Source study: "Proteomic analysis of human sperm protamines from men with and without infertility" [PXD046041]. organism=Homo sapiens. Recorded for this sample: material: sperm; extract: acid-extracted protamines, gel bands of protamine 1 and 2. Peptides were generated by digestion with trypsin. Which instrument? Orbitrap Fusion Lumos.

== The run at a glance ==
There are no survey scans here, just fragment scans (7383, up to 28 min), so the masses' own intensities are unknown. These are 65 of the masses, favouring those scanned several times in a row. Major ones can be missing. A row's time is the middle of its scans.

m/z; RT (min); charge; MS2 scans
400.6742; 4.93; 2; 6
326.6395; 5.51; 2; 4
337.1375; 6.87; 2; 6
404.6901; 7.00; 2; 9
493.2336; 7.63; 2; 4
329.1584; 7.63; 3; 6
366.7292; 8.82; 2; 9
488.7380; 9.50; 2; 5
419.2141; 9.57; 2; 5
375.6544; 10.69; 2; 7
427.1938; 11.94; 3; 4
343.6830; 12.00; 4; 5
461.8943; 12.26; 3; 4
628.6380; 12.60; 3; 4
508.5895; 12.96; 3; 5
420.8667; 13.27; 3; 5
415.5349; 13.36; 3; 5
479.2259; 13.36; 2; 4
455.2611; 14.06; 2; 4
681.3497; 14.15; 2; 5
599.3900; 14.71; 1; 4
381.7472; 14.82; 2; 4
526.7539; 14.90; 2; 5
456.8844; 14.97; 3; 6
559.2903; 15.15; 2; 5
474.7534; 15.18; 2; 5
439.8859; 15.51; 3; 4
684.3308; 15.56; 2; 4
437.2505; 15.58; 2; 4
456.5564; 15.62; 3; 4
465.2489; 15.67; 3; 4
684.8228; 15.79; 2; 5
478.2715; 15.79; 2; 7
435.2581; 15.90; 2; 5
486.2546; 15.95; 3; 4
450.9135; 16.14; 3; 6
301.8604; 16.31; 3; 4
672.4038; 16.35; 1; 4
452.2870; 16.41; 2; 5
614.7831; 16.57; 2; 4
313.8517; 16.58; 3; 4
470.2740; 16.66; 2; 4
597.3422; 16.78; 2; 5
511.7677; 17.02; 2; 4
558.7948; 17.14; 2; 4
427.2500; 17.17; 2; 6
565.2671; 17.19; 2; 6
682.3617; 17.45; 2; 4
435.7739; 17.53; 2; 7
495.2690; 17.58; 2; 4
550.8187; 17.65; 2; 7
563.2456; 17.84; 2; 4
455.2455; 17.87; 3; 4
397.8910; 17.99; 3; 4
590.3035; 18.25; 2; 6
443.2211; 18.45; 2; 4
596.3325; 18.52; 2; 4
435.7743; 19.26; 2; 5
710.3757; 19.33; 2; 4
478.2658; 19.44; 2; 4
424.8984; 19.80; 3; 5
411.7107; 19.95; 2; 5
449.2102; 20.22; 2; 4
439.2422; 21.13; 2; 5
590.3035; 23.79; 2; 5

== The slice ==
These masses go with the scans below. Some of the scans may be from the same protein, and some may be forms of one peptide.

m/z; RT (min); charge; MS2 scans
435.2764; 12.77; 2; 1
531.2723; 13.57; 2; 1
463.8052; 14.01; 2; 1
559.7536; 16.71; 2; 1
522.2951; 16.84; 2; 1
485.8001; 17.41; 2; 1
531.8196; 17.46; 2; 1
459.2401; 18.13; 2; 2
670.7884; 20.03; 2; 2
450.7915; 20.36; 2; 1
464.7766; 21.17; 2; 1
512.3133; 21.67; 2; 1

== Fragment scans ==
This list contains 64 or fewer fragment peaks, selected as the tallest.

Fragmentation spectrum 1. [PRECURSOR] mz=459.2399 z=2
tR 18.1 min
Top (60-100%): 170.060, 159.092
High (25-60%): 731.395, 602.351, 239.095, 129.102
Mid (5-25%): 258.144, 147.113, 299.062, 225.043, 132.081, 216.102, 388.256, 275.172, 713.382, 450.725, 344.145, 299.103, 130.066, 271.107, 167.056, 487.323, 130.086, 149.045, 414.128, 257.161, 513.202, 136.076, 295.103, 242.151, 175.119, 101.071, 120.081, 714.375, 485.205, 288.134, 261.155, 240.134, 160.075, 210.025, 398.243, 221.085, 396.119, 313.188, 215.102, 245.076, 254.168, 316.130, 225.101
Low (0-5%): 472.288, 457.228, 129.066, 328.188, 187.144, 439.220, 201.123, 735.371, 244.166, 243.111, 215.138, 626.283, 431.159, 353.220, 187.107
Fragment assignments:
| m/z | ion |
|---|---|
| 101.071 | imm Q |
| 129.102 | y1-H2O |
| 130.086 | y1-NH3 |
| 147.113 | y1 |
| 159.092 | imm W |
| 244.166 | y4++ |
| 257.161 | y2-H2O |
| 258.144 | y2-NH3 |
| 275.172 | y2 |
| 288.134 | a2 |
| 316.130 | b2 |
| 328.188 | internal DVL |
| 344.145 | internal EDV |
| 388.256 | y3 |
| 431.159 | b3 |
| 450.725 | p-NH3++ |
| 457.228 | internal EDVL |
| 487.323 | y4 |
| 602.351 | y5 |
| 713.382 | y6-H2O |
| 714.375 | y6-NH3 |
| 731.395 | y6 |
Best match: WEDVLQK, very strong
From: Spermatogenesis-associated protein 31E1 (SPATA31E1, Q6ZUB1)

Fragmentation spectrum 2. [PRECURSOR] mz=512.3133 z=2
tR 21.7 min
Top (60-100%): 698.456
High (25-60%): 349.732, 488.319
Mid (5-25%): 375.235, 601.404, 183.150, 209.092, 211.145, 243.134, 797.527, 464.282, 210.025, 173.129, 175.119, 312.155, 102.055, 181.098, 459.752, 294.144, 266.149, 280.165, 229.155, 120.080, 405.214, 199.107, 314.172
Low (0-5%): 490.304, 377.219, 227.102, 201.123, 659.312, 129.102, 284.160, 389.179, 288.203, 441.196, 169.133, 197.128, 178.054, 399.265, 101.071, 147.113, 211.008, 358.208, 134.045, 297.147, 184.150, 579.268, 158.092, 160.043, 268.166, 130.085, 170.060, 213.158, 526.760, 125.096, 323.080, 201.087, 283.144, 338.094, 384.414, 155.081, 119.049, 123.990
Fragment assignments:
| m/z | ion |
|---|---|
| 102.055 | a1 |
| 158.092 | y1-NH3 |
| 169.133 | internal PV-CO |
| 173.129 | internal LS-CO |
| 175.119 | y1 |
| 183.150 | internal PL-CO |
| 184.150 | internal PL-CO iso1 |
| 197.128 | internal PV |
| 199.107 | a2 |
| 201.123 | internal LS |
| 209.092 | b2-H2O |
| 211.145 | internal PL |
| 227.102 | b2 |
| 288.203 | y2 |
| 349.732 | y6++ |
| 358.208 | y3-NH3 |
| 375.235 | y3 |
| 399.265 | y7++ |
| 405.214 | b4-H2O |
| 488.319 | y4 |
| 601.404 | y5 |
| 698.456 | y6 |
| 797.527 | y7 |
Best match: EPVPLLSIR, very strong
From: Lamin tail domain-containing protein 2 (LMNTD2, Q8IXW0)

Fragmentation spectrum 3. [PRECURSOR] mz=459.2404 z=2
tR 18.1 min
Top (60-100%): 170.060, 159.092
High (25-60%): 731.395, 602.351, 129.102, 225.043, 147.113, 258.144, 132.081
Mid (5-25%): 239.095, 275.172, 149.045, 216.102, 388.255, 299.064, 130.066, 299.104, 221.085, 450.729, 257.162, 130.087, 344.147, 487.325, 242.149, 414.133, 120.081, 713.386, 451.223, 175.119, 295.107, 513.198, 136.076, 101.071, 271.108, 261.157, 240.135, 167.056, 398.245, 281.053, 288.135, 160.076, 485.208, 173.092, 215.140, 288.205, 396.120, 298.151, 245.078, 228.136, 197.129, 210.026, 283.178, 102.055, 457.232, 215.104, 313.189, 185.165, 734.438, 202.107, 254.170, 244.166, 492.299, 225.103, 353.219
Same precursor as scan 1 and at about the same time. Shared peaks include scan 1's y1, y2, y3, y4, y4++, y5 and y6.
Fragment assignments:
| m/z | ion |
|---|---|
| 101.071 | imm Q |
| 102.055 | imm E |
| 129.102 | y1-H2O |
| 130.087 | y1-NH3 |
| 147.113 | y1 |
| 159.092 | imm W |
| 244.166 | y4++ |
| 257.162 | y2-H2O |
| 258.144 | y2-NH3 |
| 275.172 | y2 |
| 288.135 | a2 |
| 344.147 | internal EDV |
| 388.255 | y3 |
| 450.729 | p-NH3++ |
| 457.232 | internal EDVL |
| 487.325 | y4 |
| 602.351 | y5 |
| 713.386 | y6-H2O |
| 731.395 | y6 |
Best match: WEDVLQK, very strong
From: Spermatogenesis-associated protein 31E1 (SPATA31E1, Q6ZUB1)

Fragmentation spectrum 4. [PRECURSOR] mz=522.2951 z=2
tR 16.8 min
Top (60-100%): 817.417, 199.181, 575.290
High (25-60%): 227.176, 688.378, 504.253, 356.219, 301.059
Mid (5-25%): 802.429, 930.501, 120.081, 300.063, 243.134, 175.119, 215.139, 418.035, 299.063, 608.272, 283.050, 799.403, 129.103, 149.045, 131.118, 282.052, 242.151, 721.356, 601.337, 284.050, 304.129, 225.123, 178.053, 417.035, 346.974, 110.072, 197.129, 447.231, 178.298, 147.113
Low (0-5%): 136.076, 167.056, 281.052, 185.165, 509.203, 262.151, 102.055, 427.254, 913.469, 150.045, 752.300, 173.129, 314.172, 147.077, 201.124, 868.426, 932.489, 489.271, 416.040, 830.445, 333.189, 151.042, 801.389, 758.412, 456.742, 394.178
Fragment assignments:
| m/z | ion |
|---|---|
| 102.055 | imm E |
| 175.119 | y1 |
| 199.181 | a2 |
| 215.139 | internal LE-CO |
| 225.123 | internal LE-H2O |
| 227.176 | b2 |
| 242.151 | internal LAG |
| 243.134 | internal LE |
| 262.151 | y2 |
| 314.172 | internal ELA |
| 333.189 | y3 |
| 356.219 | b3 |
| 427.254 | internal LELA |
| 447.231 | y4 |
| 504.253 | y5 |
| 575.290 | y6 |
| 688.378 | y7 |
| 799.403 | y8-H2O |
| 817.417 | y8 |
| 913.469 | y9-NH3 |
| 930.501 | y9 |
Best match: ILELAGNASR, very strong
From: Histone H2A type 1-A (H2AC1, Q96QV6)

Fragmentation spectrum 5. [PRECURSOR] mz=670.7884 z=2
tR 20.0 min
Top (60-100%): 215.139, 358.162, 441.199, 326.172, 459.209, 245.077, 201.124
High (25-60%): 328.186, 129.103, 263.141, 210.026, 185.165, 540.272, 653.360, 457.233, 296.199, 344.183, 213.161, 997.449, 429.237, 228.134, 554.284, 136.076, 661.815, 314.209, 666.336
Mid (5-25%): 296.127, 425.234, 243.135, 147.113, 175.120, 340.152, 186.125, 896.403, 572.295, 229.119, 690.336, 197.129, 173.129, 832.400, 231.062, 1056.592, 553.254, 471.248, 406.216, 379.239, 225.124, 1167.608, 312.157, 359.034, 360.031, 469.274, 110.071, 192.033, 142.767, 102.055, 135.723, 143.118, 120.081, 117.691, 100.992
Fragment assignments:
| m/z | ion |
|---|---|
| 129.103 | y1-H2O |
| 147.113 | y1 |
| 231.062 | b2 |
| 406.216 | y3 |
| 553.254 | y4 |
| 666.336 | y5 |
| 832.400 | y7-CH4SO |
| 896.403 | y7 |
| 997.449 | y8 |
Best match: DDLTDDIM(ox)C(cam)VK, strong
From: Alpha-lactalbumin (LALBA, P00711, Bos taurus), a common contaminant

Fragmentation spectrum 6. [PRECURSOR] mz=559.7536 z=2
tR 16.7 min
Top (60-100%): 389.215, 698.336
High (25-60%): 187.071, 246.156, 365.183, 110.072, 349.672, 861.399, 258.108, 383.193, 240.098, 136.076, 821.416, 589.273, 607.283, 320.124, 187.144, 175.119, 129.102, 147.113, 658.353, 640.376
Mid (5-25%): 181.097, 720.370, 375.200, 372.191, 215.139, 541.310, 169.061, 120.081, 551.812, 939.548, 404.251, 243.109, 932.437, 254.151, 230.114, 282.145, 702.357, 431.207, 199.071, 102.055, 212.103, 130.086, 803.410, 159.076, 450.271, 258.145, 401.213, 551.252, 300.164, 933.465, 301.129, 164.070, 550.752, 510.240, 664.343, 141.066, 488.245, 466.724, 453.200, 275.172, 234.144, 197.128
Fragment assignments:
| m/z | ion |
|---|---|
| 102.055 | imm E |
| 110.072 | imm H |
| 136.076 | imm Y |
| 159.076 | a2 |
| 169.061 | b2-H2O |
| 175.119 | y1 |
| 187.071 | b2 |
| 230.114 | a3 |
| 240.098 | b3-H2O |
| 246.156 | y2 |
| 258.108 | b3 |
| 301.129 | internal YH |
| 349.672 | y5++ |
| 375.200 | y3 |
| 431.207 | y6++ |
| 466.724 | y7++ |
| 510.240 | y8++ |
| 550.752 | p-H2O++ |
| 551.252 | p-H2O++ iso1 |
| 698.336 | y5 |
| 861.399 | y6 |
| 932.437 | y7 |
Best match: (ac)-GSAYHWEAR, very strong
From: Coiled-coil domain-containing protein 200 (CCDC200, A0A1B0GVQ3)

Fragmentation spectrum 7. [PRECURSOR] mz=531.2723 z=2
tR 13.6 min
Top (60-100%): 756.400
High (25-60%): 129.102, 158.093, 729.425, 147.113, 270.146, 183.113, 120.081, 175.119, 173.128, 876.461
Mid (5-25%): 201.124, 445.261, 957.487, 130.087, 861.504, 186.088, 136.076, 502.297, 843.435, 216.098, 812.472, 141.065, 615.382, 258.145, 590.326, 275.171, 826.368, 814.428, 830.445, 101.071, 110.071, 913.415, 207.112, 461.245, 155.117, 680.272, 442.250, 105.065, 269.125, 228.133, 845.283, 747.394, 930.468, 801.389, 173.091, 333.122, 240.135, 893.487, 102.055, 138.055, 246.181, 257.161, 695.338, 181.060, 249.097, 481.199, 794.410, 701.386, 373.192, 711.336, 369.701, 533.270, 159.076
Fragment assignments:
| m/z | ion |
|---|---|
| 101.071 | imm Q |
| 129.102 | y1-H2O |
| 130.087 | y1-NH3 |
| 147.113 | y1 |
| 158.093 | a2 |
| 186.088 | b2 |
| 257.161 | y2-H2O |
| 258.145 | y2-NH3 |
| 269.125 | b3-CH4SO |
| 275.171 | y2 |
| 333.122 | b3 |
| 502.297 | y4 |
| 615.382 | y5 |
| 729.425 | y6 |
| 876.461 | y7 |
| 930.468 | y8-NH3 |
Best match: NAM(ox)NLNLQK, very strong
From: Ciliary microtubule inner protein 4 (CIMIP4, O43247)

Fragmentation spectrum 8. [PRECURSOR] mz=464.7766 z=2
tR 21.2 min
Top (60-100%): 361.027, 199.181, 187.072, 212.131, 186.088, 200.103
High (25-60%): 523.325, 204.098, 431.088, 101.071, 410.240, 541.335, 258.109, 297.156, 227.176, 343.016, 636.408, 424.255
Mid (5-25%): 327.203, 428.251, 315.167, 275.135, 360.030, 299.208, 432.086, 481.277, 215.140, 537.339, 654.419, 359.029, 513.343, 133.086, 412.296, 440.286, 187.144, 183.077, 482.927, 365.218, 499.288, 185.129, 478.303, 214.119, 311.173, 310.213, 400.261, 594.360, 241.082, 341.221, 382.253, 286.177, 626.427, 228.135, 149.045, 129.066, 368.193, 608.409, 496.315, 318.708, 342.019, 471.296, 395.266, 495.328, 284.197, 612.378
Fragment assignments:
| m/z | ion |
|---|---|
| 101.071 | imm Q |
| 186.088 | y2-H2O |
| 187.072 | y2-NH3 |
| 199.181 | a2 |
| 204.098 | y2 |
| 214.119 | internal GGV |
| 227.176 | b2 |
| 228.135 | internal LGG |
| 258.109 | y3-NH3 |
| 275.135 | y3 |
| 284.197 | b3 |
| 286.177 | internal TIA |
| 315.167 | internal GGVT |
| 327.203 | internal LGGV |
| 341.221 | b4 |
| 412.296 | a5 |
| 440.286 | b5 |
| 513.343 | a6 |
| 523.325 | b6-H2O |
| 541.335 | b6 |
| 626.427 | a7 |
| 636.408 | b7-H2O |
| 654.419 | b7 |
Best match: LLGGVTIAQG, very strong
From: Histone H2A type 1-A (H2AC1, Q96QV6) (or a close relative)

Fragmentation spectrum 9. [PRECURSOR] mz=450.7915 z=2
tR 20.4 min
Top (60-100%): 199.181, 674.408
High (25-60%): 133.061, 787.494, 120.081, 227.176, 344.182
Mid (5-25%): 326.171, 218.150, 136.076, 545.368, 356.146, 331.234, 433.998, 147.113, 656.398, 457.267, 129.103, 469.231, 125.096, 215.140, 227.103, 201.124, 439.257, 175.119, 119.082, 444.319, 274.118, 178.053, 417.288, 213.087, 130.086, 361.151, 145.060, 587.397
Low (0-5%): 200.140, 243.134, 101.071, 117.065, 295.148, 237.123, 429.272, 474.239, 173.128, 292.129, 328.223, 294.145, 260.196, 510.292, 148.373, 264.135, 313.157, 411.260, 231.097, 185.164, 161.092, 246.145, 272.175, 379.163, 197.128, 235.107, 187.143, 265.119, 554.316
Fragment assignments:
| m/z | ion |
|---|---|
| 129.103 | y1-H2O |
| 130.086 | y1-NH3 |
| 147.113 | y1 |
| 187.143 | internal TL-CO |
| 197.128 | internal TL-H2O |
| 199.181 | a2 |
| 200.140 | y2-H2O |
| 201.124 | y2-NH3 |
| 213.087 | internal ET-H2O |
| 215.140 | internal TL |
| 218.150 | y2 |
| 227.176 | b2 |
| 231.097 | internal ET |
| 243.134 | internal LE |
| 326.171 | internal LET-H2O |
| 328.223 | a3 |
| 331.234 | y3 |
| 344.182 | internal LET |
| 429.272 | a4 |
| 439.257 | b4-H2O |
| 444.319 | y4 |
| 457.267 | b4 |
| 545.368 | y5 |
| 656.398 | y6-H2O |
| 674.408 | y6 |
| 787.494 | y7 |
Best match: LLETLIAK, very strong
From: Spermatogenesis-associated protein 31E1 (SPATA31E1, Q6ZUB1)

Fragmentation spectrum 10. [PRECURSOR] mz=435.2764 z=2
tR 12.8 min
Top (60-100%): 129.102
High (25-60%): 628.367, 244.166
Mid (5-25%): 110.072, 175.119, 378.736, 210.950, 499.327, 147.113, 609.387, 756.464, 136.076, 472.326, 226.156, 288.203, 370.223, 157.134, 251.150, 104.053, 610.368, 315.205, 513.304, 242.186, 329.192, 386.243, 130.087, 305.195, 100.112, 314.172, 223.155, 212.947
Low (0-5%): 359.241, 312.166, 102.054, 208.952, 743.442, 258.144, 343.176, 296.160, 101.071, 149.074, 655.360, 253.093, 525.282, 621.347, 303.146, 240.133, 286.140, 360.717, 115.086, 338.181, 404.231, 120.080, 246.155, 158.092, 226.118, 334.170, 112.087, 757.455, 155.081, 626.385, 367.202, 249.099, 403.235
Fragment assignments:
| m/z | ion |
|---|---|
| 102.054 | imm E |
| 129.102 | y1-H2O |
| 130.087 | y1-NH3 |
| 147.113 | y1 |
| 226.156 | y2-H2O |
| 240.133 | internal AAP |
| 242.186 | b2 |
| 244.166 | y2 |
| 296.160 | internal ELA-H2O |
| 314.172 | internal ELA |
| 315.205 | y3 |
| 370.223 | y7-NH3++ |
| 378.736 | y7++ |
| 386.243 | y4 |
| 499.327 | y5 |
| 610.368 | y6-H2O |
| 626.385 | b6 |
| 628.367 | y6 |
| 756.464 | y7 |
Best match: LKELAAPK, very strong
From: Sperm microtubule associated protein 2 (SPMAP2, Q9P2T0)

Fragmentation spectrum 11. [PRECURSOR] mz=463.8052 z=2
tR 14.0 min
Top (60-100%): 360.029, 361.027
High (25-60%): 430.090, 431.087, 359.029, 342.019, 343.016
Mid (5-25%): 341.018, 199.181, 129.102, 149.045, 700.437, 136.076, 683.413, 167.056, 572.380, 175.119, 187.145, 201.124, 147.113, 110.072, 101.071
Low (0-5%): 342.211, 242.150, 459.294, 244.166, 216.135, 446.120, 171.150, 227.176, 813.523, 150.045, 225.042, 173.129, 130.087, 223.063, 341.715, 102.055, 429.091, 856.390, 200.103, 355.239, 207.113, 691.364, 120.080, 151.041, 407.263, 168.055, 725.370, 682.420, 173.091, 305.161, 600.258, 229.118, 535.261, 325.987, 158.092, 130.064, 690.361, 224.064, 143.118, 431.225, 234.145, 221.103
Fragment assignments:
| m/z | ion |
|---|---|
| 101.071 | imm Q |
| 129.102 | y1-H2O |
| 130.087 | y1-NH3 |
| 147.113 | y1 |
| 199.181 | a2 |
| 227.176 | b2 |
| 244.166 | y2 |
| 341.715 | y6-H2O++ |
| 342.211 | y6-NH3++ |
| 355.239 | b3 |
| 407.263 | y7++ |
| 459.294 | y4 |
| 572.380 | y5 |
| 683.413 | y6-NH3 |
| 700.437 | y6 |
| 813.523 | y7 |
Best match: ILQLSKPK, strong
From: Sperm microtubule associated protein 2 (SPMAP2, Q9P2T0)

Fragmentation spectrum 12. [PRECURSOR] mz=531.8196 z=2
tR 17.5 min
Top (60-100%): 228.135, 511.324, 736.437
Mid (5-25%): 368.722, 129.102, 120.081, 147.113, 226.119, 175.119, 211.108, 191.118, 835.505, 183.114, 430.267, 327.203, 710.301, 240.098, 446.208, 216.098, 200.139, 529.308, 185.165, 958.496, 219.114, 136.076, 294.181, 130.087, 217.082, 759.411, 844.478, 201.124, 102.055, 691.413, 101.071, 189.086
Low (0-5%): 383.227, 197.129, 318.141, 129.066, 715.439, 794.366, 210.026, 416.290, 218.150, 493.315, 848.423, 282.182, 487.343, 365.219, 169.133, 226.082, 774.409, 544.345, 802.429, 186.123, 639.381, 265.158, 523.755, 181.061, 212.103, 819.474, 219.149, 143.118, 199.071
Fragment assignments:
| m/z | ion |
|---|---|
| 101.071 | imm Q |
| 129.102 | y1-H2O |
| 130.087 | y1-NH3 |
| 147.113 | y1 |
| 169.133 | internal VP-CO |
| 197.129 | internal VP |
| 200.139 | a2 |
| 201.124 | y2-NH3 |
| 211.108 | b2-NH3 |
| 218.150 | y2 |
| 226.119 | internal PQ |
| 228.135 | b2 |
| 294.181 | internal PPV |
| 327.203 | b3 |
| 365.219 | internal PPVA |
| 368.722 | y7++ |
| 511.324 | y5 |
| 639.381 | y6 |
| 736.437 | y7 |
| 835.505 | y8 |
Best match: LNVPQPPVAK, very strong
From: Coiled-coil domain-containing protein 200 (CCDC200, A0A1B0GVQ3)

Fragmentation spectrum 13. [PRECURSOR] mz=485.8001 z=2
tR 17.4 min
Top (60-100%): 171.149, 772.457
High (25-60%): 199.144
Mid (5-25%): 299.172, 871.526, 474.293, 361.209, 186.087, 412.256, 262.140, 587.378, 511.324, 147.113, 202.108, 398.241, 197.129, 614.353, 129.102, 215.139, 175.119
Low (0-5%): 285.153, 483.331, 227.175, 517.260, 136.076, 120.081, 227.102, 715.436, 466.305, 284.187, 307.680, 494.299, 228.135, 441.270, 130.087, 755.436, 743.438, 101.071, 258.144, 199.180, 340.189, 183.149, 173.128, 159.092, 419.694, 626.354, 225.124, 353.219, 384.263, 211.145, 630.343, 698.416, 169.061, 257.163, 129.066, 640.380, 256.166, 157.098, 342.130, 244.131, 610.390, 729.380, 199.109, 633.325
Fragment assignments:
| m/z | ion |
|---|---|
| 101.071 | imm Q |
| 129.102 | y1-H2O |
| 130.087 | y1-NH3 |
| 147.113 | y1 |
| 157.098 | internal VG |
| 171.149 | a2 |
| 186.087 | internal GQ |
| 199.144 | b2 |
| 199.180 | internal IL-CO |
| 227.175 | internal IL |
| 244.131 | y2-H2O |
| 256.166 | b3 |
| 262.140 | y2 |
| 299.172 | internal GQI |
| 361.209 | y3 |
| 398.241 | internal VGQI |
| 412.256 | internal GQIL |
| 441.270 | internal ILVD |
| 474.293 | y4 |
| 587.378 | y5 |
| 610.390 | b6 |
| 698.416 | y6-NH3 |
| 715.436 | y6 |
| 755.436 | y7-NH3 |
| 772.457 | y7 |
| 871.526 | y8 |
Best match: VVGQILVDK, very strong
From: Spermatogenesis-associated protein 31E1 (SPATA31E1, Q6ZUB1)

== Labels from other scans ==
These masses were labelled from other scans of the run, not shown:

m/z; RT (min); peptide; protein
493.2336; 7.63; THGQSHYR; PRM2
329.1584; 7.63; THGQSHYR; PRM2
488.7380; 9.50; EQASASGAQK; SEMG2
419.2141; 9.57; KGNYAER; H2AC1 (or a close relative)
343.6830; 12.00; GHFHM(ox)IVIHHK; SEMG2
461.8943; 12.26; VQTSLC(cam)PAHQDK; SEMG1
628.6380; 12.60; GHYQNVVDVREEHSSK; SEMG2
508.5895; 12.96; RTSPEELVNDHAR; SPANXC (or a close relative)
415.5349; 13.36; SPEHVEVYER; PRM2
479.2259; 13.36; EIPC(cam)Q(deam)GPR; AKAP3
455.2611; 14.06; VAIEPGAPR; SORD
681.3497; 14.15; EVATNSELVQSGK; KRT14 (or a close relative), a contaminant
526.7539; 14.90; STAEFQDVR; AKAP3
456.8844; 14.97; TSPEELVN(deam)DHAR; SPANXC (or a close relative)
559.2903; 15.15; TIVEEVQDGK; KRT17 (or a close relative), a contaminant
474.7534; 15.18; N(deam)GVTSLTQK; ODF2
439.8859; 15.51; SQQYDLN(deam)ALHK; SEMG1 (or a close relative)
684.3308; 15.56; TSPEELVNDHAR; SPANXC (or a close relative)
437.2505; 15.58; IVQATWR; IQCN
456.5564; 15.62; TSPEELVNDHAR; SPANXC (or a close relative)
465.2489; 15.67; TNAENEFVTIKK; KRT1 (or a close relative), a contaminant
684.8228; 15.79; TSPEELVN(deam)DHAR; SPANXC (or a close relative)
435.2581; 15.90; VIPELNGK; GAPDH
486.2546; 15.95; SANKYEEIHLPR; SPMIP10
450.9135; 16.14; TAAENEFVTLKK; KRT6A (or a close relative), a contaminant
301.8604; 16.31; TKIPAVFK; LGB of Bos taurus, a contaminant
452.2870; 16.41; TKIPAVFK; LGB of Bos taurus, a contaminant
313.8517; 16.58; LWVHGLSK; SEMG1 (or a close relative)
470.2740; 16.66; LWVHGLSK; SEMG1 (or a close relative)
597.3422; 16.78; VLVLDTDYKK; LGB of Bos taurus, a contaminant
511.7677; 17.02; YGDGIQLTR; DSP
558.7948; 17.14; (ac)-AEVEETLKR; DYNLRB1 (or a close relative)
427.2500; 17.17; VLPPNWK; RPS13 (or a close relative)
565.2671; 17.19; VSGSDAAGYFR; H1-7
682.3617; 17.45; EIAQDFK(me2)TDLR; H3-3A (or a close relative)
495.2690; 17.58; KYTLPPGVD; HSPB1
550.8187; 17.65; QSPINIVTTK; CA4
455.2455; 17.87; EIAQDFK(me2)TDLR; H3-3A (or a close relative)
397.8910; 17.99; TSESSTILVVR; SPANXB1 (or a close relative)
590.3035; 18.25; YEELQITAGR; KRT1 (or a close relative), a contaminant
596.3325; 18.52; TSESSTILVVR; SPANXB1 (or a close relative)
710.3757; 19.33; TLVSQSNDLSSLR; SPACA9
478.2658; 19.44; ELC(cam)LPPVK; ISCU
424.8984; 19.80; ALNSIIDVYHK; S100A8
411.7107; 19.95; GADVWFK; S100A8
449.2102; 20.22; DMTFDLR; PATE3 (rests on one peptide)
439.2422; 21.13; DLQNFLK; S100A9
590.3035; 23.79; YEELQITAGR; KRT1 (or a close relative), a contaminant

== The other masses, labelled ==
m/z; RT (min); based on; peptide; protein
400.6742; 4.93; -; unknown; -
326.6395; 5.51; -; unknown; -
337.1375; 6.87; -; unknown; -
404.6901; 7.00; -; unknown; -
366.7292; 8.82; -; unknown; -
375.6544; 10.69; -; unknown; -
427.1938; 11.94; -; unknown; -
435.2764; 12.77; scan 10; LKELAAPK; SPMAP2
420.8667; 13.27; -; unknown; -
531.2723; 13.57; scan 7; NAM(ox)NLNLQK; CIMIP4
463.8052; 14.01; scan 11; ILQLSKPK; SPMAP2
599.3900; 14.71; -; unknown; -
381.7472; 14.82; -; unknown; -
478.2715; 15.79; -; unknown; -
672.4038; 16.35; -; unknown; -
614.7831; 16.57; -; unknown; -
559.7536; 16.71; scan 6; (ac)-GSAYHWEAR; CCDC200
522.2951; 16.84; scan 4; ILELAGNASR; H2AC1
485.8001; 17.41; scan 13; VVGQILVDK; SPATA31E1
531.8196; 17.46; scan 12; LNVPQPPVAK; CCDC200
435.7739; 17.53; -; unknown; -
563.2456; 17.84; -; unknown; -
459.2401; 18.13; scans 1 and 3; WEDVLQK; SPATA31E1
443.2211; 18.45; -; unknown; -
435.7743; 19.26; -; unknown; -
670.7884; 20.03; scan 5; DDLTDDIM(ox)C(cam)VK; LALBA of Bos taurus, a contaminant
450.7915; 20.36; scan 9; LLETLIAK; SPATA31E1
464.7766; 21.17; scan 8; LLGGVTIAQG; H2AC1 (or a close relative)
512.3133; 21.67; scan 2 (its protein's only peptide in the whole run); EPVPLLSIR; LMNTD2 (rests on one peptide)

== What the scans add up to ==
- Scans 1, 3, 9 and 13: 3 peptides of Spermatogenesis-associated protein 31E1 (SPATA31E1, Q6ZUB1). These scans cover residues 364-371, 1283-1289 and 1322-1330 of its 1445 residues.
- Scans 4 and 8: 2 peptides of Histone H2A type 1-A (H2AC1, Q96QV6). These scans cover residues 63-72 and 97-106 of its 131 residues. 1 of the peptides could also come from a close relative.
- Scans 6 and 12: 2 peptides of Coiled-coil domain-containing protein 200 (CCDC200, A0A1B0GVQ3). These scans cover residues 2-10 and 57-66 of its 168 residues.
- Scans 10 and 11: 2 peptides of Sperm microtubule associated protein 2 (SPMAP2, Q9P2T0). These scans cover residues 232-239 and 268-275 of its 379 residues.